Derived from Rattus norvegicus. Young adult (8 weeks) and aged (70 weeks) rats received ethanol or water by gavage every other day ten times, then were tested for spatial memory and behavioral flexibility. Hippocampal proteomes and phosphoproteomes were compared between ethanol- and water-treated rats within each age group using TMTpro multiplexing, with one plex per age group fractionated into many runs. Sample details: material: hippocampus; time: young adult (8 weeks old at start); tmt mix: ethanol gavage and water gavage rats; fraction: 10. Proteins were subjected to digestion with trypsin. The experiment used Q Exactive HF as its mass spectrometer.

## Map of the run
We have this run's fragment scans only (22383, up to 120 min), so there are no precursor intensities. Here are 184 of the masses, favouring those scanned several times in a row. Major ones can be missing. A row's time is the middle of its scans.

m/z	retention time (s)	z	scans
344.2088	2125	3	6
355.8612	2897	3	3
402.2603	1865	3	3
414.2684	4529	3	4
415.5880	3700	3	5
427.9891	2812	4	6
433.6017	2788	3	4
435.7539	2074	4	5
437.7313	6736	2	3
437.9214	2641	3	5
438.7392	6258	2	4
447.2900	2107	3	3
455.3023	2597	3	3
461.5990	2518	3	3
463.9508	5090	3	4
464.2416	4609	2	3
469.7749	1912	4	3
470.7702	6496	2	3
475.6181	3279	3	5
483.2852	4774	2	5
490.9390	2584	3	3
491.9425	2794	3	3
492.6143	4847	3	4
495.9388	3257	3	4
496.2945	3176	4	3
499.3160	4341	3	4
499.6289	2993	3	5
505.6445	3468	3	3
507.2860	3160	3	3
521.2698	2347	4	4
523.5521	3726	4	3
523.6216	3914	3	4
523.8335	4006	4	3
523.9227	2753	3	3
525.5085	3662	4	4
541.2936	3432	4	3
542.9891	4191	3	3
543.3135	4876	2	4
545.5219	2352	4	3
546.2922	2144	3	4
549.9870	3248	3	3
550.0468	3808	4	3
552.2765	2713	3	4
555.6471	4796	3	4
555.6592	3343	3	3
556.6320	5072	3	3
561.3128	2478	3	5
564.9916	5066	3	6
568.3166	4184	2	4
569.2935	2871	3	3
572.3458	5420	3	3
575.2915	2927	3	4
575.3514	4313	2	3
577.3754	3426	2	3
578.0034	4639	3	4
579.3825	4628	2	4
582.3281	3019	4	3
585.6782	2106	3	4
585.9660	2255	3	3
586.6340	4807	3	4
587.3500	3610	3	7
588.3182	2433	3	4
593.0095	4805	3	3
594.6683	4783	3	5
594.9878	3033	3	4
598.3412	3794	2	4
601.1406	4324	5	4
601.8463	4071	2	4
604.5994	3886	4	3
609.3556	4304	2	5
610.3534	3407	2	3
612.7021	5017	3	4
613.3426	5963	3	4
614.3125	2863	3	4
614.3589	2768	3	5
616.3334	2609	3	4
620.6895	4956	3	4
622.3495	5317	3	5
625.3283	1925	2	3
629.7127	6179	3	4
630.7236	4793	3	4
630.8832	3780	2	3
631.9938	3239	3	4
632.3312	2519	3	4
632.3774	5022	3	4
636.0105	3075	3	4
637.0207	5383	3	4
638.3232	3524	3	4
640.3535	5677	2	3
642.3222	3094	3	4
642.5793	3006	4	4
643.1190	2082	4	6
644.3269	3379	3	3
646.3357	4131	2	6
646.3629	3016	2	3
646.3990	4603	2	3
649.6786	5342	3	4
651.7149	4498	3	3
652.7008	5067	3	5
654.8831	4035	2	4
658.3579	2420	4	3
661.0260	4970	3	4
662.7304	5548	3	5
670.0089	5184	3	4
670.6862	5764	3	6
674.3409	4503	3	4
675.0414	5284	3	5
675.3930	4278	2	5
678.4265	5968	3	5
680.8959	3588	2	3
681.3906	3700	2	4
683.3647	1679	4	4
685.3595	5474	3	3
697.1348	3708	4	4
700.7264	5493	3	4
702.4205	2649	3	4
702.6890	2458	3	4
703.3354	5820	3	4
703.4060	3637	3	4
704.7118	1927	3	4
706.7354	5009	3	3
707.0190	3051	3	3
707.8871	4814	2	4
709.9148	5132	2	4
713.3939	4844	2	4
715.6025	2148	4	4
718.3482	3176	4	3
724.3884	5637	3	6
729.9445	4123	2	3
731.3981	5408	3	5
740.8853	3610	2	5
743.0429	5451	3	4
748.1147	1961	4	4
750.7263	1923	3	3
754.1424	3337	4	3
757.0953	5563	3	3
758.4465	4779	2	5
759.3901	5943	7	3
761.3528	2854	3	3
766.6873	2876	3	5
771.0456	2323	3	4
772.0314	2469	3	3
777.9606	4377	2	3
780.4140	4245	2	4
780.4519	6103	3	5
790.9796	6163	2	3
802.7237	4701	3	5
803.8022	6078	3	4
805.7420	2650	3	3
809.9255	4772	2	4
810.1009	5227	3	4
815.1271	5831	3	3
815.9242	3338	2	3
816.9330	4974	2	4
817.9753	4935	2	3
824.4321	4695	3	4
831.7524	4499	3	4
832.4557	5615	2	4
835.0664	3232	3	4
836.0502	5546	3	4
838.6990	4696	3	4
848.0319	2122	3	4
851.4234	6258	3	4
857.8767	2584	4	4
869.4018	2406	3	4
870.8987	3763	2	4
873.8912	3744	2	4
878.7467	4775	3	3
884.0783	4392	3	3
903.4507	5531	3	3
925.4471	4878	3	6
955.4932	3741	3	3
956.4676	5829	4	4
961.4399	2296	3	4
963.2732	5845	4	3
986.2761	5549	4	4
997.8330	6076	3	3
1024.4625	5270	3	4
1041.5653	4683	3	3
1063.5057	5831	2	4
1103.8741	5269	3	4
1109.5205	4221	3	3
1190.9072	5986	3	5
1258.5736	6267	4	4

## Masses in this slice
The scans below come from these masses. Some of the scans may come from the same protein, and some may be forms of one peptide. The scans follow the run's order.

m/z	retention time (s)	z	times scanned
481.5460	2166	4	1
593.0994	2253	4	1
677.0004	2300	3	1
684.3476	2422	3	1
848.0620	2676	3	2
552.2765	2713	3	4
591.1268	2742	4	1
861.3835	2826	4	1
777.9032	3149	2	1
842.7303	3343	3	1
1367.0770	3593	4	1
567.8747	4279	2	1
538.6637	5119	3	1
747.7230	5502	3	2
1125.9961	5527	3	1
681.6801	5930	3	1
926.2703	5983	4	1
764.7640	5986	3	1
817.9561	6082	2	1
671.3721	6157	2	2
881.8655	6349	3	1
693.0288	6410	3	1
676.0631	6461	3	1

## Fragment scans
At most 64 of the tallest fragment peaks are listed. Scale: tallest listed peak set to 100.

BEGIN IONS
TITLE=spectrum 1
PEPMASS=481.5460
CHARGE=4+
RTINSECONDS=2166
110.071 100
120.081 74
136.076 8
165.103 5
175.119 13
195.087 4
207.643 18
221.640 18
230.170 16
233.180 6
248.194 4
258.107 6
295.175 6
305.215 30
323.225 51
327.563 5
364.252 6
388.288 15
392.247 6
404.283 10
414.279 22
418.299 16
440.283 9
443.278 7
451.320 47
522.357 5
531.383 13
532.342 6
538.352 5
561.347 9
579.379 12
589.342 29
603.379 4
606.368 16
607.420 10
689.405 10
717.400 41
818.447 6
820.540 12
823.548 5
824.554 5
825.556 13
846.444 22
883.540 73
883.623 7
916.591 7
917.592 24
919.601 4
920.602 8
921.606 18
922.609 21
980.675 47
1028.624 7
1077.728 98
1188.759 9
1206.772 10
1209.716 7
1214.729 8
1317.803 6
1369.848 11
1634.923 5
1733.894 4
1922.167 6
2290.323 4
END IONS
Ion assignments: y1 +K[TMTpro] 451.320, y2 +K[TMTpro] 883.623, y3 +P 980.675, y3+++ 327.563, y4 +P 1077.728, y5 +E 1206.772, b1++ +[TMTpro]-H 221.640, b2 +F 589.342, b2++ 295.175, b3 +Q 717.400, b4 +E 846.444, y5-H2O 1188.759, y6-NH3 1317.803, a1 414.279, a2 561.347, a3 689.405, a4 818.447, internal QE 258.107, imm. H 110.071, imm. F 120.081, whole tag 305.215
Proposed peptides: {"[TMTpro]-HFQEPPK[TMTpro]K[TMTpro]": "99%"}

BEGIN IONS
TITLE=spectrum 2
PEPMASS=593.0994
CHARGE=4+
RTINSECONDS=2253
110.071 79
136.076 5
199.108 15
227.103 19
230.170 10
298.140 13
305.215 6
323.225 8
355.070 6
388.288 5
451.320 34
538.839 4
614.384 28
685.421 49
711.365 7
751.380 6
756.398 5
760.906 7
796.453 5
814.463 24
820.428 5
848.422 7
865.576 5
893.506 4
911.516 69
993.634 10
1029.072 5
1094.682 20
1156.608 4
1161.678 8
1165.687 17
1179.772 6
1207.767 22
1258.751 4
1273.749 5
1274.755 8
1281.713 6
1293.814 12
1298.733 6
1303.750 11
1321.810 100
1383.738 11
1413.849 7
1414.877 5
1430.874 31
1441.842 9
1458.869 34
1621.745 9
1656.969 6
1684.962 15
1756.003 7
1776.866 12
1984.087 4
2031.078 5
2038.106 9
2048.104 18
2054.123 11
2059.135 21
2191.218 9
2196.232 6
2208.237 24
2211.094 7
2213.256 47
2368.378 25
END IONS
Ion assignments: y1 +K[TMTpro] 451.320, y2 +Y 614.384, y3 +A 685.421, y4 +E 814.463, y5 +P 911.516, b2 +[TMTpro]-K[TMTpro]Q 865.576, b3 +Q 993.634, b4 +T 1094.682, b5 +L 1207.767, b6 +N 1321.810, b7 +H 1458.869, b9 +PE 1684.962, b10 +A 1756.003, y4-H2O 796.453, y5-H2O 893.506, b4-H2O++ 538.839, b7-NH3 1441.842, a5 1179.772, a6 1293.814, a7 1430.874, a9 1656.969, internal PE-CO 199.108, internal PE 227.103, internal PEA 298.140, imm. H 110.071, imm. Y 136.076, whole tag 305.215
Proposed peptides: {"[TMTpro]-K[TMTpro]QQTLNHPEAYK[TMTpro]": "99%"}

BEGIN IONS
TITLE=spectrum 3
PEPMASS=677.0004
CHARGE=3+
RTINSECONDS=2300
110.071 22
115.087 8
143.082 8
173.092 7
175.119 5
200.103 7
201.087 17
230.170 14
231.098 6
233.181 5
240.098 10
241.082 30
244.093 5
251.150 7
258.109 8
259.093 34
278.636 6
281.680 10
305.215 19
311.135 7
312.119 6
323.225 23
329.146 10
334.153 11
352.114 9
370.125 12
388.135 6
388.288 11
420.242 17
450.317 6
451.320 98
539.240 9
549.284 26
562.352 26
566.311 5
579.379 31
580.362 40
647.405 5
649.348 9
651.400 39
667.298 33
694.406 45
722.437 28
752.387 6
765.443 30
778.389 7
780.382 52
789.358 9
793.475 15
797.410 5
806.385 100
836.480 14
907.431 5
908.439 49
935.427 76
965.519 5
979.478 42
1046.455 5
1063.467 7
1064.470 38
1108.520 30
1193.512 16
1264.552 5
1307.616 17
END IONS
Ion assignments: y1 +K[TMTpro] 451.320, y2 +Q 579.379, y3 +N[Deamidated] 694.406, y4 +A 765.443, y5 +A 836.480, y6 +E 965.519, b1 +[TMTpro]-D 420.242, b2 +E 549.284, b4 +QE 806.385, b5 +E 935.427, b6 +E 1064.470, b7 +E 1193.512, b8 +A 1264.552, y2-NH3 562.352, y2-NH3++ 281.680, b4-NH3 789.358, b6-H2O 1046.455, a3 649.348, a4 778.389, a5 907.431, internal AA-CO 115.087, internal AA 143.082, internal EA-CO 173.092, internal EA 201.087, internal EE-CO 231.098, internal EQ-H2O 240.098, internal EE-H2O 241.082, internal N[Deamidated]Q 244.093, internal EQ 258.109, internal EE 259.093, internal EEE-H2O 370.125, internal EEE 388.135, whole tag 305.215
Proposed peptides: {"[TMTpro]-DEQEEEEAAN[Deamidated]QK[TMTpro]": "95%"}

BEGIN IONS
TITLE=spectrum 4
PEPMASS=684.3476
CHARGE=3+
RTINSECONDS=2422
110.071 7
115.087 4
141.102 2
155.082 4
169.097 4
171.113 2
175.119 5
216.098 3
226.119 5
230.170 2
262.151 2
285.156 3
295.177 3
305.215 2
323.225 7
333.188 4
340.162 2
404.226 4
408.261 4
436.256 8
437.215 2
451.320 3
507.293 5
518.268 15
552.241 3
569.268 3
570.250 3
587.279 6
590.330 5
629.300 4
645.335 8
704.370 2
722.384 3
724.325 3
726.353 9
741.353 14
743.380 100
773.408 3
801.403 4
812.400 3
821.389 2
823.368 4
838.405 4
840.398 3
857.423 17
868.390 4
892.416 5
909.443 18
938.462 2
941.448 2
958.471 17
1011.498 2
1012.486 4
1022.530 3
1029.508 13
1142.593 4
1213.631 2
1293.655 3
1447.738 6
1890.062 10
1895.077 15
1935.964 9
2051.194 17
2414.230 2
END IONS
Ion assignments: y1 +R 175.119, y2 +S 262.151, y3 +A 333.188, y4 +A 404.226, y5 +N 518.268, y7 +PQ 743.380, y8 +N 857.423, y9 +T 958.471, y10 +A 1029.508, y11 +L 1142.593, y12 +A 1213.631, b2 +IG 171.113, b3 +N 285.156, b6 +STN 587.279, b8 +PG 741.353, b9 +P 838.405, b10 +A 909.443, b11 +L 1022.530, y6-NH3 629.300, y7-NH3 726.353, y8-NH3 840.398, y9-NH3 941.448, y10-H2O 1011.498, y10-NH3 1012.486, y13-NH3 1293.655, y15-NH3 1447.738, b6-H2O 569.268, b6-NH3 570.250, b8-NH3 724.325, b10-NH3 892.416, internal PA-CO 141.102, internal PG 155.082, internal PA 169.097, internal TN 216.098, internal PQ 226.119, internal NPQ 340.162, internal PGPAL 436.256, internal PGPALA 507.293
Proposed peptides: {"IGNSTNPGPALATNPQNAASR": "99%"}

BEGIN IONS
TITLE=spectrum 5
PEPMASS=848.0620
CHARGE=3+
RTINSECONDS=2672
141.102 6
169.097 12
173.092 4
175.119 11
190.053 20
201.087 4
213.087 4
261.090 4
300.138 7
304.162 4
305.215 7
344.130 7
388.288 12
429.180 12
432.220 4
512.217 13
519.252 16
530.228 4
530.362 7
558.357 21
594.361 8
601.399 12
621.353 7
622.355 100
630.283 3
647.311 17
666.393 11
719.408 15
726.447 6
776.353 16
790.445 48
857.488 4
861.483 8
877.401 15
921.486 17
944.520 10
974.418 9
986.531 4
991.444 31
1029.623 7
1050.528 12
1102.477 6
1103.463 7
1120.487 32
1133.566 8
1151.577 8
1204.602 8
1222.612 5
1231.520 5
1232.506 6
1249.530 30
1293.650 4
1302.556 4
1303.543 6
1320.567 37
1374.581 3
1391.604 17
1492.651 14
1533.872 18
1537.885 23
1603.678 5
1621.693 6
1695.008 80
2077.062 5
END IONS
Ion assignments: y1 +R 175.119, y2 +E 304.162, y3 +Q 432.220, y4 +S 519.252, y5 +Q 647.311, y6 +E 776.353, y7 +T 877.401, y8 +N 991.444, y9 +E 1120.487, y10 +E 1249.530, y11 +A 1320.567, y12 +A 1391.604, y13 +T 1492.651, y14 +E 1621.693, b1 +[Acetyl]-M[Oxidation] 190.053, b2 +K[TMTpro] 622.355, b3 +P 719.408, b4 +A 790.445, b5 +M 921.486, b6 +E 1050.528, b7 +T 1151.577, b8 +A 1222.612, b9 +A 1293.650, y5-NH3 630.283, y8-NH3 974.418, y9-H2O 1102.477, y9-NH3 1103.463, y10-H2O 1231.520, y10-NH3 1232.506, y11-H2O 1302.556, y11-NH3 1303.543, y12-NH3 1374.581, y14-H2O 1603.678, b2-CH4SO 558.357, b4-CH4SO 726.447, b5-CH4SO 857.488, b6-CH4SO 986.531, b7-H2O 1133.566, b8-H2O 1204.602, a2 594.361, internal PA-CO 141.102, internal PA 169.097, internal TA 173.092, internal AE 201.087, internal ME 261.090, internal PAM 300.138, internal PAME 429.180, internal PAMET 530.228, internal K[TMTpro]P 530.362, internal K[TMTpro]PA 601.399, whole tag 305.215
Proposed peptides: {"[Acetyl]-M[Oxidation]K[TMTpro]PAMETAAEENTEQSQER": "99%"}

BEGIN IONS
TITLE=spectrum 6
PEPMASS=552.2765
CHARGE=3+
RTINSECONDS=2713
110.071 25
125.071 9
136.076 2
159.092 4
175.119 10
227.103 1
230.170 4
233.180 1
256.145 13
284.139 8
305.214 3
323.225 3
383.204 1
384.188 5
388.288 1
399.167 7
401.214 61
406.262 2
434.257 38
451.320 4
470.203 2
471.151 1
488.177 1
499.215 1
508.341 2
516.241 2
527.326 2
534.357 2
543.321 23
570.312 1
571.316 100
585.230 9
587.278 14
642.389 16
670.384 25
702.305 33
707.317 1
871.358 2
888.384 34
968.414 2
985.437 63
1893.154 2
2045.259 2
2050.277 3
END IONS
Ion assignments: y1 +R 175.119, y3 +PE 401.214, y4 +D 516.241, y5 +A 587.278, y6 +D 702.305, y7 +W 888.384, y8 +P 985.437, b1 +[TMTpro]-E 434.257, b2 +H 571.316, b3 +V 670.384, y3-H2O 383.204, y3-NH3 384.188, y4-NH3 499.215, y7-NH3 871.358, y8-NH3 968.414, a1 406.262, a2 543.321, a3 642.389, internal PE 227.103, internal PW-CO 256.145, internal PW 284.139, internal PWD 399.167, internal PWDA 470.203, internal WDAD 488.177, internal PWDAD 585.230, imm. H 110.071, imm. W 159.092, whole tag 305.214
Proposed peptides: {"[TMTpro]-EHVPWDADPER": "99%"}

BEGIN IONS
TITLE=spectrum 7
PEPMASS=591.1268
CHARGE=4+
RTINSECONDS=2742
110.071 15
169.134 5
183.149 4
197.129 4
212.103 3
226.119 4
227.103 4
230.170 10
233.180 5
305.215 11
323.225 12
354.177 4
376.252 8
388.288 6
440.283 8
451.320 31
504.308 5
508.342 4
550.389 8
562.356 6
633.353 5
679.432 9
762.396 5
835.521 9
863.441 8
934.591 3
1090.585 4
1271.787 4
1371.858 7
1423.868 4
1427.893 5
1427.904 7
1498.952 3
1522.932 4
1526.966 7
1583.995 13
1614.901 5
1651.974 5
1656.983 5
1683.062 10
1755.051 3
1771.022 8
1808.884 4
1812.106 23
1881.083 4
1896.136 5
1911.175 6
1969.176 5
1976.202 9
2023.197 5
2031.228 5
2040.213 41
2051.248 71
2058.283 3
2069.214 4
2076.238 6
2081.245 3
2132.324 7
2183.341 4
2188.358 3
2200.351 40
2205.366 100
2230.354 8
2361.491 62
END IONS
Ion assignments: y1 +K[TMTpro] 451.320, y2 +V 550.389, y3 +E 679.432, y5 +GV 835.521, y6 +V 934.591, b4 1427.904, b5 +V 1526.966, b6 +G 1583.995, b7 +V 1683.062, b8 +E 1812.106, b9 +V 1911.175, precursor 2361.491, whole tag 305.215
Proposed peptides: {"[TMTpro]-K[TMTpro]K[TMTpro]EEVGVEVK[TMTpro]": "99%"}

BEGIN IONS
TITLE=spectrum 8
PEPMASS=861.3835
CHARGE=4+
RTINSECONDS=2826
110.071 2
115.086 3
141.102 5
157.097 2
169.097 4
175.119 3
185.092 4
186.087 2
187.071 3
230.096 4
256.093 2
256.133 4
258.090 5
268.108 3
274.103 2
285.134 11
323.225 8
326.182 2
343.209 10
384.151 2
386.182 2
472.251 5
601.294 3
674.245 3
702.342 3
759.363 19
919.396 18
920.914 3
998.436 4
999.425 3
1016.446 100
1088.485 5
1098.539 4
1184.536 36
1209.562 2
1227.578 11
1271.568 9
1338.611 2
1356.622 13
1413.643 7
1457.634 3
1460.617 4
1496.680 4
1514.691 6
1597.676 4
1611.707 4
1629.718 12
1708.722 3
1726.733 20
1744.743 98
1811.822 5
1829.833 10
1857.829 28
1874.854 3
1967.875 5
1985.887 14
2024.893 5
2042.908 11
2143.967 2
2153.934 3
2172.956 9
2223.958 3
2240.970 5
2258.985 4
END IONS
Ion assignments: y1 +R 175.119, y3 +PA 343.209, y4 +E 472.251, y5 +E 601.294, y6 +T 702.342, y7 +G 759.363, y8 +C[Carbamidomethyl] 919.396, y9 +P 1016.446, y11 +PA 1184.536, y12 +S 1271.568, y14 +GE 1457.634, b6 1098.539, b7 +E 1227.578, b8 +E 1356.622, b9 +G 1413.643, b10 +T 1514.691, b11 +D 1629.718, b12 +D 1744.743, b13 +I 1857.829, b14 +Q 1985.887, b15 +G 2042.908, b17 +ES 2258.985, y3-NH3 326.182, y9-H2O 998.436, y9-NH3 999.425, b7-H2O 1209.562, b8-H2O 1338.611, b10-H2O 1496.680, b11-H2O 1611.707, b12-H2O 1726.733, b14-H2O 1967.875, b15-H2O 2024.893, b16-H2O 2153.934, b17-H2O 2240.970, a13 1829.833, internal PA-CO 141.102, internal SP-CO 157.097, internal PA 169.097, internal SP 185.092, internal QG 186.087, internal EG 187.071, internal PC[Carbamidomethyl]-CO 230.096, internal GTD-H2O 256.093, internal PC[Carbamidomethyl] 258.090, internal GTD 274.103, internal PC[Carbamidomethyl]GTEE 674.245, imm. H 110.071
Proposed peptides: {"[TMTpro]-FHTTC[Carbamidomethyl]FEEGTDDIQGESPAPC[Carbamidomethyl]GTEEPAR": "99%"}

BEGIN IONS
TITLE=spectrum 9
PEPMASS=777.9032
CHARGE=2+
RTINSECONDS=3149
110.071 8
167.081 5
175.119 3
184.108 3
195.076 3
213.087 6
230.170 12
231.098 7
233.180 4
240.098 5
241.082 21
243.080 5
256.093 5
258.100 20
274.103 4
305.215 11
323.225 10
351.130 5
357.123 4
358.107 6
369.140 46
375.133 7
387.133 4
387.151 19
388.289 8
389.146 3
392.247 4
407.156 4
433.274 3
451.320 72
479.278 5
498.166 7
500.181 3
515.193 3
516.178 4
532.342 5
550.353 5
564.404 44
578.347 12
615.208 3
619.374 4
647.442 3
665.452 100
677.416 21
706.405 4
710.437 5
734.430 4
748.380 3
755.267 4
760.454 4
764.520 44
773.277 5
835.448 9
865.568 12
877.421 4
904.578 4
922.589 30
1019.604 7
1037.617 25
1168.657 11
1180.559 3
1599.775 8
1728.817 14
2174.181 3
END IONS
Ion assignments: y1 +K[TMTpro] 451.320, y2 +L 564.404, y3 +T 665.452, y4 +V 764.520, y5 +T 865.568, y6 +G 922.589, y7 +D 1037.617, y8 +M 1168.657, b3 +EEQ 387.151, y3-H2O 647.442, y6-H2O 904.578, y7-H2O 1019.604, b2-H2O 241.082, b3-H2O 369.140, b4-H2O 500.181, b5-H2O 615.208, b7-H2O 773.277, a2 231.098, internal DGT-H2O 256.093, internal DGT 274.103, internal QMD 375.133, internal EQM 389.146, whole tag 305.215
Proposed peptides: {"EEQMDGTVTLK[TMTpro]": "99%"}

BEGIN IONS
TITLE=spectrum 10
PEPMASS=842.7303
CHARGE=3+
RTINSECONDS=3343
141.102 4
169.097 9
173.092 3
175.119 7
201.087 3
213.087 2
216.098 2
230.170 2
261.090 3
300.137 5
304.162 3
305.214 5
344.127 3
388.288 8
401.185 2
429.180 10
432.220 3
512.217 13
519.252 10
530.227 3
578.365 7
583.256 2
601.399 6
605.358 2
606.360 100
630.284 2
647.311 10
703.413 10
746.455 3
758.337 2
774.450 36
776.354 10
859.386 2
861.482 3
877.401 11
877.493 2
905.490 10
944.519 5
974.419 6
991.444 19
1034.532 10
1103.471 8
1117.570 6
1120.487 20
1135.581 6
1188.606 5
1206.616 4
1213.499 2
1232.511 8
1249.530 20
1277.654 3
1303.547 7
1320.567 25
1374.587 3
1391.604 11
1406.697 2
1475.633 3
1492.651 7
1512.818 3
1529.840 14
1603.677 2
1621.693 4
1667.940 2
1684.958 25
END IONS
Compared with scan 5, this peptide measures about 16.00 Da lighter. Recurring here: scan 5's y7, y8, y9, y10, y11, y12, y13 and y14. Shifted by that mass: that scan's b2 to 606.360, b3 to 703.413, b4 to 774.450, b5 to 905.490, b6 to 1034.532.
Ion assignments: y1 +R 175.119, y2 +E 304.162, y3 +Q 432.220, y4 +S 519.252, y5 +Q 647.311, y6 +E 776.354, y7 +T 877.401, y8 +N 991.444, y9 +E 1120.487, y10 +E 1249.530, y11 +A 1320.567, y12 +A 1391.604, y13 +T 1492.651, y14 +E 1621.693, b2 +[Acetyl]-MK[TMTpro] 606.360, b3 +P 703.413, b4 +A 774.450, b5 +M 905.490, b6 +E 1034.532, b7 +T 1135.581, b8 +A 1206.616, b9 +A 1277.654, b10 +E 1406.697, y5-NH3 630.284, y6-H2O 758.337, y7-H2O 859.386, y8-NH3 974.419, y10-NH3 1232.511, y11-NH3 1303.547, y12-NH3 1374.587, y13-NH3 1475.633, y14-H2O 1603.677, b7-H2O 1117.570, b8-H2O 1188.606, a2 578.365, a4 746.455, a5 877.493, internal PA-CO 141.102, internal PA 169.097, internal TA 173.092, internal AE 201.087, internal NT 216.098, internal ME 261.090, internal PAM 300.137, internal PAME 429.180, internal PAMET 530.227, internal K[TMTpro]PA 601.399, whole tag 305.214
Proposed peptides: {"[Acetyl]-MK[TMTpro]PAMETAAEENTEQSQER": "99%"}

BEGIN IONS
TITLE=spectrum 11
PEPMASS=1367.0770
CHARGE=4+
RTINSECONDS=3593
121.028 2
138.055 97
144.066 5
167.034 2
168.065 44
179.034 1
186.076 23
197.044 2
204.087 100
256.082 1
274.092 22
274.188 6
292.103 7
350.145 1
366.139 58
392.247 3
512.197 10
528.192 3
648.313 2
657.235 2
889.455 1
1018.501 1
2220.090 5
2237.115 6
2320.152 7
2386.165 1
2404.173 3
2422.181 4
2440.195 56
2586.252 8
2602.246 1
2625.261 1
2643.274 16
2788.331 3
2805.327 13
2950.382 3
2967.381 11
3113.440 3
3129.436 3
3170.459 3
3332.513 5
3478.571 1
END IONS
Ion assignments: y2 +VR 274.188, y5 +C[Carbamidomethyl]VD 648.313, y7 +QI 889.455, y8 +E 1018.501, b1 +[TMTpro]-S 392.247, HexNAc fragment oxonium 138.055, HexNAc fragment oxonium 144.066, HexNAc-2H2O oxonium 168.065, HexNAc-H2O oxonium 186.076, HexNAc oxonium 204.087, NeuAc-H2O oxonium 274.092, NeuAc oxonium 292.103, HexHexNAc oxonium 366.139, HexHexNAcFuc oxonium 512.197, Hex2HexNAc oxonium 528.192, HexHexNAcNeuAc oxonium 657.235, Y0 2237.115, Y1 2440.195, Y1+Fuc 2586.252, Y2 2643.274, Y3 2805.327, Y4 2967.381, Y5 3129.436
Proposed peptides: {"[TMTpro]-SPQSNGTSGVEQIC[Carbamidomethyl]VDVR, glycosylated (about 3227 Da of glycan, composition uncertain), taking the precursor as the M+1 isotope peak": "90%"}

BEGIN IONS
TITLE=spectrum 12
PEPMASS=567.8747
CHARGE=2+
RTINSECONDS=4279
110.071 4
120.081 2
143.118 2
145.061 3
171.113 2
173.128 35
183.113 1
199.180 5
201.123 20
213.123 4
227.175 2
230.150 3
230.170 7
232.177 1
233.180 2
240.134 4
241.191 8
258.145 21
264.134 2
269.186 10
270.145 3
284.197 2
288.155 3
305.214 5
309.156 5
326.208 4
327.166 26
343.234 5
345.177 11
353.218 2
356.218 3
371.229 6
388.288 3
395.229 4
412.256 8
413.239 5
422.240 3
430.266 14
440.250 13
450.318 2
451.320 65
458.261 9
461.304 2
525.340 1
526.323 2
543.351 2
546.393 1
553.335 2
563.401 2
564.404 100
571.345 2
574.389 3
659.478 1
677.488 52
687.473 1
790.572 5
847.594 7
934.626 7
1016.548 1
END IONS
Ion assignments: y1 +K[TMTpro] 451.320, y2 +L 564.404, y3 +I 677.488, y4 +L 790.572, y5 +G 847.594, y6 +S 934.626, b2 +SL 201.123, b3 +S 288.155, b4 +G 345.177, b5 +L 458.261, b6 +I 571.345, y2-H2O 546.393, y3-H2O 659.478, b2-H2O 183.113, b3-H2O 270.145, b4-H2O 327.166, b5-H2O 440.250, b6-H2O 553.335, a2 173.128, a5 430.266, a6 543.351, internal GL-CO 143.118, internal SG 145.061, internal GL 171.113, internal LI-CO 199.180, internal LI 227.175, internal LSG-H2O 240.134, internal LSG 258.145, internal GLI 284.197, internal LSGL 371.229, whole tag 305.214
Proposed peptides: {"SLSGLILK[TMTpro]": "99%"}

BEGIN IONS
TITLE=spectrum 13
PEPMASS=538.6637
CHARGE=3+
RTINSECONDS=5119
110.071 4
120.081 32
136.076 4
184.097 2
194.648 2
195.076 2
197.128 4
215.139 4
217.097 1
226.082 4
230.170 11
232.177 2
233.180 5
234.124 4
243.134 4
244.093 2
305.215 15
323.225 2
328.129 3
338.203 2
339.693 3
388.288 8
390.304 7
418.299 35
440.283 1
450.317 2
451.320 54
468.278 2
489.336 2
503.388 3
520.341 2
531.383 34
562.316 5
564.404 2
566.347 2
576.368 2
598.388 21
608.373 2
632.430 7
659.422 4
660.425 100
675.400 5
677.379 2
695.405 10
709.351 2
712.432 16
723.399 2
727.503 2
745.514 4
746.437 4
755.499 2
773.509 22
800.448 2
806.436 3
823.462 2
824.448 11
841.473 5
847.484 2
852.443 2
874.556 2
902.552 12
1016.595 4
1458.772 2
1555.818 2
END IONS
Ion assignments: y1 +K[TMTpro] 451.320, y2 +F 598.388, y3 +N 712.432, y4 +E 841.473, b1 +[TMTpro]-L 418.299, b2 +I 531.383, b3 +E 660.425, b4 +I 773.509, b5 +E 902.552, b6 +N 1016.595, y3-NH3 695.405, y4-H2O 823.462, y4-NH3 824.448, b4-H2O 755.499, a1 390.304, a2 503.388, a3 632.430, a4 745.514, a5 874.556, internal IE-CO 215.139, internal EN-H2O 226.082, internal IE 243.134, internal EN 244.093, imm. F 120.081, whole tag 305.215
Proposed peptides: {"[TMTpro]-LIEIENFK[TMTpro]": "99%"}

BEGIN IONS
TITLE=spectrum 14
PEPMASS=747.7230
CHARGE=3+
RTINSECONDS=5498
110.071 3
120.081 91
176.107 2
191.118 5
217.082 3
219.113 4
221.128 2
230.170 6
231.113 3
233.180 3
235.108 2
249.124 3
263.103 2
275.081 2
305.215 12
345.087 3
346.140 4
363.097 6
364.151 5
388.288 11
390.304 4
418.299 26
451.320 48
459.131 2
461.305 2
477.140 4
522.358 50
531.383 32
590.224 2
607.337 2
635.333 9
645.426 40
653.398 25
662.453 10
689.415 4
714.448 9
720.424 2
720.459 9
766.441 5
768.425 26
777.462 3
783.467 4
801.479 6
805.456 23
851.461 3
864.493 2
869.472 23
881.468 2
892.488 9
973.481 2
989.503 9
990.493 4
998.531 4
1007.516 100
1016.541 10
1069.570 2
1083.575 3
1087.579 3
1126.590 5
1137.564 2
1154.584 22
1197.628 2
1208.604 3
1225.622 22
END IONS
Ion assignments: y1 +K[TMTpro] 451.320, y2 +A 522.358, y3 +M 653.398, y4 +D 768.425, y5 +T 869.472, y6 +F 1016.541, y7 +A 1087.579, b1 +[TMTpro]-L 418.299, b2 +L 531.383, b3 +N 645.426, b4 +C[Carbamidomethyl] 805.456, b5 +S 892.488, b6 +D 1007.516, b7 +F 1154.584, b8 +A 1225.622, y5-H2O 851.461, y6-H2O 998.531, y7-H2O 1069.570, b6-H2O 989.503, b6-NH3 990.493, b7-NH3 1137.564, b8-NH3 1208.604, a1 390.304, a4 777.462, a5 864.493, a7 1126.590, a8 1197.628, internal FA-CO 191.118, internal TD 217.082, internal FA 219.113, internal FT-CO 221.128, internal FT-H2O 231.113, internal DF-CO 235.108, internal FT 249.124, internal DF 263.103, internal NC[Carbamidomethyl] 275.081, internal C[Carbamidomethyl]SD-H2O 345.087, internal FTD-H2O 346.140, internal C[Carbamidomethyl]SD 363.097, internal FTD 364.151, internal NC[Carbamidomethyl]SD 477.140, imm. F 120.081, whole tag 305.215
Proposed peptides: {"[TMTpro]-LLNC[Carbamidomethyl]SDFAFTDMAK[TMTpro]": "99%"}

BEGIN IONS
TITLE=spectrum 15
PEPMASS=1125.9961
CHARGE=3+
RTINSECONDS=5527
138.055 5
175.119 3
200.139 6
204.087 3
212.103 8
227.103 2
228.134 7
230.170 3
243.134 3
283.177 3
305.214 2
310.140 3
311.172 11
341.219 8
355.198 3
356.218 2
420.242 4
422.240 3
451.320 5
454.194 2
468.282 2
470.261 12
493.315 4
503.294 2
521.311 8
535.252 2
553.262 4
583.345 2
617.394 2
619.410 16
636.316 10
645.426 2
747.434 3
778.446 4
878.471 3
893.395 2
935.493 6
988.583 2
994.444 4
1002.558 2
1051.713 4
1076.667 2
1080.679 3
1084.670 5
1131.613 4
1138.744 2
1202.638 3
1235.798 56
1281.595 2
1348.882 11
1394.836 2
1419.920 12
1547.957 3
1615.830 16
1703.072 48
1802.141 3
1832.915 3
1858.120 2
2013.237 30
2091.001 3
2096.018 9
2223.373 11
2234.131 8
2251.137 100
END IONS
Ion assignments: y1 +K[TMTpro] 451.320, y3 +PA 619.410, y4 +K[TMTpro] 1051.713, y5 +S 1138.744, y6 +P 1235.798, y7 +L 1348.882, y8 +A 1419.920, y11 +PSV 1703.072, y12 +V 1802.141, y14 +PN 2013.237, y16 +PL 2223.373, b2 +NL 228.134, b3 +L 341.219, b4 +E 470.261, b5 +I 583.345, a2 200.139, internal PN 212.103, internal PE 227.103, internal LE 243.134, internal PNV 311.172, internal ISGP 355.198, internal LLE 356.218, internal PLPN 422.240, internal PSVAL 468.282, internal PLPNV 521.311, internal PSK[TMTpro] 617.394, whole tag 305.214
Proposed peptides: {"NLLEISGPETVPLPNVPSVALPSK[TMTpro]PAK[TMTpro]": "99%"}

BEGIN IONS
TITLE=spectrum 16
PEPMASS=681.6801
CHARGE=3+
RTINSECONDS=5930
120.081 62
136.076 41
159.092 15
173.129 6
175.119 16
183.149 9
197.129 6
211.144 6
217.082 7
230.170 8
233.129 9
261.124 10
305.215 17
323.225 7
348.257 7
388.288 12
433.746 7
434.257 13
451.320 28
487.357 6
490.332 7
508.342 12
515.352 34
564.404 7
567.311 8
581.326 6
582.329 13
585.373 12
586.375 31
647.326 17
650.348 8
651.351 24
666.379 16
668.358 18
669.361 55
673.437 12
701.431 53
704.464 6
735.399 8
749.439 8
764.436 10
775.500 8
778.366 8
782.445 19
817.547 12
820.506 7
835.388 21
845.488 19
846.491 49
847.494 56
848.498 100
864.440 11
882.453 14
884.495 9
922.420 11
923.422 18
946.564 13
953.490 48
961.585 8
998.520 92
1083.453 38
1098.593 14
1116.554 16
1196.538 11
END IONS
Ion assignments: y1 +R 175.119, y5 647.326, y6 +M 778.366, y7 +G 835.388, y8 +S 922.420, b2 +[TMTpro]-PL 515.352, b3 +W 701.431, b4 +F 848.498, b5 +I 961.585, a2 487.357, a3 673.437, a4 820.506, imm. F 120.081, imm. W 159.092, whole tag 305.215
Proposed peptides: {"[TMTpro]-PLWFIC[Carbamidomethyl]SGMGTQWR": "99%"}

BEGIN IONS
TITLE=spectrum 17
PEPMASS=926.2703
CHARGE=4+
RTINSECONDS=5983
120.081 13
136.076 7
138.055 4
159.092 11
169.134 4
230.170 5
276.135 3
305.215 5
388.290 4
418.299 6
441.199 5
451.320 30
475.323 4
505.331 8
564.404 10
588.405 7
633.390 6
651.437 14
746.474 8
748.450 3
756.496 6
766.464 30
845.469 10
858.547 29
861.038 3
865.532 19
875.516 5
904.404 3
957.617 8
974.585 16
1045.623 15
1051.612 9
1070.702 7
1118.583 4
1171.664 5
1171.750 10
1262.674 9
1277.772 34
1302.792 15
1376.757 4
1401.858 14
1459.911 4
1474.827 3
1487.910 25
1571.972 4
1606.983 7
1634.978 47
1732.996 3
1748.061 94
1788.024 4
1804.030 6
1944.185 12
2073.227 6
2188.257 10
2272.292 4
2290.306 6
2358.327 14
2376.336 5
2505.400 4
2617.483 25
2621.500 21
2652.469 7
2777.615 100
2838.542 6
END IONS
Ion assignments: y1 +K[TMTpro] 451.320, y2 +L 564.404, y3 +S 651.437, y4 +D 766.464, y5 +V 865.532, y6 +W 1051.612, b1 +[TMTpro]-L 418.299, b2 +S 505.331, b5 +PQD 845.469, b6 +K[TMTpro] 1277.772, b8 +PI 1487.910, b9 +F 1634.978, b10 +L 1748.061, b12 +PV 1944.185, b13 +E 2073.227, b14 +D 2188.257, b16 +TS 2376.336, y4-H2O 748.450, b15-NH3 2272.292, b16-H2O 2358.327, b17-H2O 2505.400, a8 1459.911, a9 1606.983, internal FQ 276.135, internal PVED 441.199, imm. F 120.081, imm. W 159.092, whole tag 305.215
Proposed peptides: {"[TMTpro]-LSPQDK[TMTpro]PIFLPVEDTSFQWVDSLK[TMTpro]": "98%"}

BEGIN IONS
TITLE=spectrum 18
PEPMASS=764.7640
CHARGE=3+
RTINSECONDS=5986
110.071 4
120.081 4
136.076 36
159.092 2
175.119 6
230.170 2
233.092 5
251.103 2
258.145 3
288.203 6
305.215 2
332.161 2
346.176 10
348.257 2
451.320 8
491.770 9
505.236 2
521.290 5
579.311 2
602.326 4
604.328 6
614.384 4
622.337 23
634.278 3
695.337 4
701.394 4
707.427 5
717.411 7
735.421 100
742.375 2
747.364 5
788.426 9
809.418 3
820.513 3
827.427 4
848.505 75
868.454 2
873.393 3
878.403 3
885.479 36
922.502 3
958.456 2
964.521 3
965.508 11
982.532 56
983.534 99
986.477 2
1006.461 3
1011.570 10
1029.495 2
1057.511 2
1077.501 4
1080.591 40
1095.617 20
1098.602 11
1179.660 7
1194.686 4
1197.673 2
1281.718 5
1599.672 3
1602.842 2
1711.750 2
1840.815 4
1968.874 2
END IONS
Ion assignments: y1 +R 175.119, y2 +L 288.203, y5 +ANE 602.326, y6 +V 701.394, y7 +S 788.426, y8 +P 885.479, y9 +P 982.532, y9++ 491.770, y10 +L 1095.617, y11 +V 1194.686, y12 +S 1281.718, b2 +[TMTpro]-TD 521.290, b3 +T 622.337, b4 +L 735.421, b5 +L 848.505, b6 +Y 1011.570, b7 +S 1098.602, b8 +V 1197.673, y8-NH3 868.454, y9-H2O 964.521, y9-NH3 965.508, b3-H2O 604.328, b4-H2O 717.411, b7-H2O 1080.591, b8-H2O 1179.660, a4 707.427, a5 820.513, internal YS-H2O 233.092, internal YS 251.103, internal SVA 258.145, imm. Y 136.076, whole tag 305.215
Proposed peptides: {"[TMTpro]-TDTLLYSVLPPSVANELR": "99%"}

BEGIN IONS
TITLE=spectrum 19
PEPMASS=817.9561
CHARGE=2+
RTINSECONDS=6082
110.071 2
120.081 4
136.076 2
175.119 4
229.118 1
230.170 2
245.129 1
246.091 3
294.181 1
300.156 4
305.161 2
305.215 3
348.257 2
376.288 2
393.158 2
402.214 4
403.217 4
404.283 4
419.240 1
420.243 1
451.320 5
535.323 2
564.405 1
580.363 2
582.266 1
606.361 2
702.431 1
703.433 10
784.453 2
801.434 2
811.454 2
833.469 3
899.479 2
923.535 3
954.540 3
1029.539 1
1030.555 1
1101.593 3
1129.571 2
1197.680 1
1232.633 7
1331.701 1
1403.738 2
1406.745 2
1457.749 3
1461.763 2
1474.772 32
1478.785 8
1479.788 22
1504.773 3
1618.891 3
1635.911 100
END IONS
Ion assignments: y1 +R 175.119, b1 +[TMTpro]-V 404.283, b2 +M 535.323, b3 +A 606.361, b6 +FGI 923.535, y2-NH3 305.161, y4-NH3 582.266, a1 376.288, imm. F 120.081, imm. Y 136.076, whole tag 305.215
Proposed peptides: {"[TMTpro]-VMAFGILNYFR": "90%"}

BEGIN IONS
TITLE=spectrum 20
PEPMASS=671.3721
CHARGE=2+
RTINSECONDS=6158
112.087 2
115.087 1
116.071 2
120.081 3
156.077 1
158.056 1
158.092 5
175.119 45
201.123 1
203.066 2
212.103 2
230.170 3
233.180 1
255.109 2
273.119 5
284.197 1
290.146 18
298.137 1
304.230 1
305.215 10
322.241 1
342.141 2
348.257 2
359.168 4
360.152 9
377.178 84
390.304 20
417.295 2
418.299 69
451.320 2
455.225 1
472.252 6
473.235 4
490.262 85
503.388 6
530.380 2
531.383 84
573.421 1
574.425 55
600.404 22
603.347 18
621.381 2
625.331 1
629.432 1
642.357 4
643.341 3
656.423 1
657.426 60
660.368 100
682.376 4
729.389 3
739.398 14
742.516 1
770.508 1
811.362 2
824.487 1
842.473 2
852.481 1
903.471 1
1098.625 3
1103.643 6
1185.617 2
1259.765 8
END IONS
Ion assignments: y1 +R 175.119, y2 +D 290.146, y3 +S 377.178, y4 +L 490.262, y5 +L 603.347, y6 +G 660.368, y7 +C[Trioxidation] 811.362, b1 +[TMTpro]-L 418.299, b2 +L 531.383, b3 +C[Trioxidation] 682.376, b4 +G 739.398, b5 +L 852.481, y1-NH3 158.092, y2-NH3 273.119, y3-H2O 359.168, y3-NH3 360.152, y4-H2O 472.252, y4-NH3 473.235, y6-H2O 642.357, y6-NH3 643.341, a1 390.304, a2 503.388, a5 824.487, internal LS 201.123, internal SD 203.066, internal GLL 284.197, imm. R-NH3 112.087, whole tag 305.215
Proposed peptides: {"[TMTpro]-LLC[Trioxidation]GLLSDR": "90%"}

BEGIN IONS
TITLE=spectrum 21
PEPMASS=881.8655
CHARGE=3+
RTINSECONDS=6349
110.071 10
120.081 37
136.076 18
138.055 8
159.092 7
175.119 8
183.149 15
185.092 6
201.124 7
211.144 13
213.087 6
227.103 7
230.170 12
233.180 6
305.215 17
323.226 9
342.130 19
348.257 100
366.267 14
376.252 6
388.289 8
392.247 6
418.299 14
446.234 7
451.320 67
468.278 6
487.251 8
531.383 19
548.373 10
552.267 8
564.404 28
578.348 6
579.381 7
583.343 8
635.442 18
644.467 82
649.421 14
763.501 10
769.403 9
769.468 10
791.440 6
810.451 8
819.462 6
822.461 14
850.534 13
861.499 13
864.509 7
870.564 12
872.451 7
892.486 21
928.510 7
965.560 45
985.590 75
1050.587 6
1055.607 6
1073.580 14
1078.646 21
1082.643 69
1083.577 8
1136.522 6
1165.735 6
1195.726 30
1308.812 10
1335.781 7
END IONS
Ion assignments: y1 +K[TMTpro] 451.320, y2 +L 564.404, y3 +A 635.442, y4 +Q 763.501, y5 +S 850.534, y6 +N[Deamidated] 965.560, y7 +L 1078.646, y10 +SGL 1335.781, b1 +[TMTpro]-L 418.299, b2 +L 531.383, b3 +L 644.467, b5 +PE 870.564, b6 +D 985.590, b7 +P 1082.643, b8 +L 1195.726, b9 +I 1308.812, internal LP-CO 183.149, internal DP-CO 185.092, internal IS 201.124, internal LP 211.144, internal DP 213.087, internal PE 227.103, internal PED 342.130, internal PLISG 468.278, internal PEDPL 552.267, whole tag 305.215
Proposed peptides: {"[TMTpro]-LLLPEDPLISGLLN[Deamidated]SQALK[TMTpro]": "99%"}

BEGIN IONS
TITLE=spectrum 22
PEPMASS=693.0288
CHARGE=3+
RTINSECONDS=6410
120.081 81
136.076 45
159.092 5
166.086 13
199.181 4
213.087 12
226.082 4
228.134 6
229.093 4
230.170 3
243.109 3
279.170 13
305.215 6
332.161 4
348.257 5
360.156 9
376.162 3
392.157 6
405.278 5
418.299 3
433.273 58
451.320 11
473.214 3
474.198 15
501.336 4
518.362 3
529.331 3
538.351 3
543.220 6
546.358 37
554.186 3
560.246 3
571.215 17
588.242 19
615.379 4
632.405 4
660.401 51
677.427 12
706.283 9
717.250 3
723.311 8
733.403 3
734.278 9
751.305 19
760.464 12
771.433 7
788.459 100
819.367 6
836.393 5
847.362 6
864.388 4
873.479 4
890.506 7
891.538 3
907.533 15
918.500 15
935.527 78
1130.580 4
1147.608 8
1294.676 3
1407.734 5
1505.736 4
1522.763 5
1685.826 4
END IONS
Ion assignments: y1 +F 166.086, y2 +I 279.170, b1 +[TMTpro]-Q 433.273, b2 +L 546.358, b3 +N 660.401, b4 +Q 788.459, b5 +F 935.527, b7 +PD 1147.608, b8 +F 1294.676, b10 +NN 1522.763, b11 +Y 1685.826, b2-NH3 529.331, b4-NH3 771.433, b5-NH3 918.500, b7-NH3 1130.580, b10-NH3 1505.736, a1 405.278, a2 518.362, a3 632.405, a4 760.464, a5 907.533, internal PD 213.087, internal LN 228.134, internal NN 229.093, internal NQ 243.109, internal FPD 360.156, internal FNN 376.162, internal NNY 392.157, internal PDFN 474.198, internal PDFNN 588.242, internal PDFNNY 751.305, imm. F 120.081, imm. Y 136.076, whole tag 305.215
Proposed peptides: {"[TMTpro]-QLNQFPDFNNYLIF": "99%"}

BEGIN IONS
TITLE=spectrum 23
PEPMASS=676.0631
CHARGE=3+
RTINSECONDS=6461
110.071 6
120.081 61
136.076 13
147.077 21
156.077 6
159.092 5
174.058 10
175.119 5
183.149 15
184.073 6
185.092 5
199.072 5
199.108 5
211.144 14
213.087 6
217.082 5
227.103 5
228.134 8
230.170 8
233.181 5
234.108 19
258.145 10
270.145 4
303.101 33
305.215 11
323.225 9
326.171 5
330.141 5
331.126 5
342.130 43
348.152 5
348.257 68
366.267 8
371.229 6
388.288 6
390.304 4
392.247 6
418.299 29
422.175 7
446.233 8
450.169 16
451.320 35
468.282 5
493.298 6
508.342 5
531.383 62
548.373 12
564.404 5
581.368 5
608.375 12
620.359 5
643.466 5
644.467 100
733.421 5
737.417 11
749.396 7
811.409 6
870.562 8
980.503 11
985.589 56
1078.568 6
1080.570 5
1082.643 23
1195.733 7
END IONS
Against scan 21, the neutral mass is about 617.41 Da lighter. Recurring here: scan 21's b1, b2, b3, b5, b6, b7 and b8. Shifted by that mass: that scan's y6 to 348.152 (y3 here).
Ion assignments: y1 +Q 147.077, y2 +S 234.108, y3 +N 348.152, b1 +[TMTpro]-L 418.299, b2 +L 531.383, b3 +L 644.467, b5 +PE 870.562, b6 +D 985.589, b7 +P 1082.643, b8 +L 1195.733, y2-NH3 217.082, y3-H2O 330.141, y3-NH3 331.126, a1 390.304, internal ISG 258.145, internal DPL 326.171, internal PED 342.130, internal LISG 371.229, internal PLISG 468.282, internal PLISGL 581.368, whole tag 305.215
Proposed peptides: {"[TMTpro]-LLLPEDPLISGLLNSQ": "99%"}

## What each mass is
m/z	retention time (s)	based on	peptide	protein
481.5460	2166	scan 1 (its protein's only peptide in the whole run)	[TMTpro]-HFQEPPK[TMTpro]K[TMTpro]	Rbm19 (rests on one peptide)
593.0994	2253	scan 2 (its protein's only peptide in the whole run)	[TMTpro]-K[TMTpro]QQTLNHPEAYK[TMTpro]	Zfp326 (rests on one peptide)
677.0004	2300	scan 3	[TMTpro]-DEQEEEEAAN[Deamidated]QK[TMTpro]	Cacna1a
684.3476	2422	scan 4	IGNSTNPGPALATNPQNAASR	Cacna1a
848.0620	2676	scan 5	[Acetyl]-M[Oxidation]K[TMTpro]PAMETAAEENTEQSQER	Gpm6b
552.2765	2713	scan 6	[TMTpro]-EHVPWDADPER	Cacna1a
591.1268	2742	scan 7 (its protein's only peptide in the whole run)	[TMTpro]-K[TMTpro]K[TMTpro]EEVGVEVK[TMTpro]	Fbxo21 (rests on one peptide)
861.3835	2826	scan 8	[TMTpro]-FHTTC[Carbamidomethyl]FEEGTDDIQGESPAPC[Carbamidomethyl]GTEEPAR	Cacna1a
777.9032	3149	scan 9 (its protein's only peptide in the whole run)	EEQMDGTVTLK[TMTpro]	Ddb1 (rests on one peptide)
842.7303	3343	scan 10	[Acetyl]-MK[TMTpro]PAMETAAEENTEQSQER	Gpm6b
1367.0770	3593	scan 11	[TMTpro]-SPQSNGTSGVEQIC[Carbamidomethyl]VDVR plus an N-glycan near 3227 Da; its composition is open, taking the precursor as the M+1 isotope peak	Gpm6b
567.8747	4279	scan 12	SLSGLILK[TMTpro]	Tnpo2
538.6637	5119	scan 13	[TMTpro]-LIEIENFK[TMTpro]	Smc1a
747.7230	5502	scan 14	[TMTpro]-LLNC[Carbamidomethyl]SDFAFTDMAK[TMTpro]	Vps33b
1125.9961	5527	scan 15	NLLEISGPETVPLPNVPSVALPSK[TMTpro]PAK[TMTpro]	Chmp4b
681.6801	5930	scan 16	[TMTpro]-PLWFIC[Carbamidomethyl]SGMGTQWR	Fasn
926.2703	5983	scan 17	[TMTpro]-LSPQDK[TMTpro]PIFLPVEDTSFQWVDSLK[TMTpro]	Fasn
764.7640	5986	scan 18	[TMTpro]-TDTLLYSVLPPSVANELR	Gucy1b1
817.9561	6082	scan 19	[TMTpro]-VMAFGILNYFR	Cacna1a
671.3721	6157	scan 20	[TMTpro]-LLC[Trioxidation]GLLSDR	Mif
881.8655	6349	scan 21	[TMTpro]-LLLPEDPLISGLLN[Deamidated]SQALK[TMTpro]	Fasn
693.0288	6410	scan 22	[TMTpro]-QLNQFPDFNNYLIF	Tnpo2
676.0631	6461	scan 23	[TMTpro]-LLLPEDPLISGLLNSQ	Fasn

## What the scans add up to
- Scans 3, 4, 6, 8 and 19: 5 peptides of Voltage-dependent P/Q-type calcium channel subunit alpha-1A (Cacna1a, P54282). These scans cover residues 254-281, 728-739, 894-904, 1055-1075 and 1568-1578 of its 2212 residues.
- Scans 5, 10 and 11: 2 peptides of Neuronal membrane glycoprotein M6-b (Gpm6b, Q9JJK1). These scans cover residues 1-19 and 173-190 of its 265 residues.
- Scans 12 and 22: 2 peptides of Transportin 2 (Tnpo2, D3ZER6). These scans cover residues 37-50 and 64-71 of its 913 residues.
- Scans 16, 17, 21 and 23: 4 peptides of Fatty acid synthase (Fasn, P12785). These scans cover residues 491-504, 1202-1220 and 1400-1423 of its 2505 residues.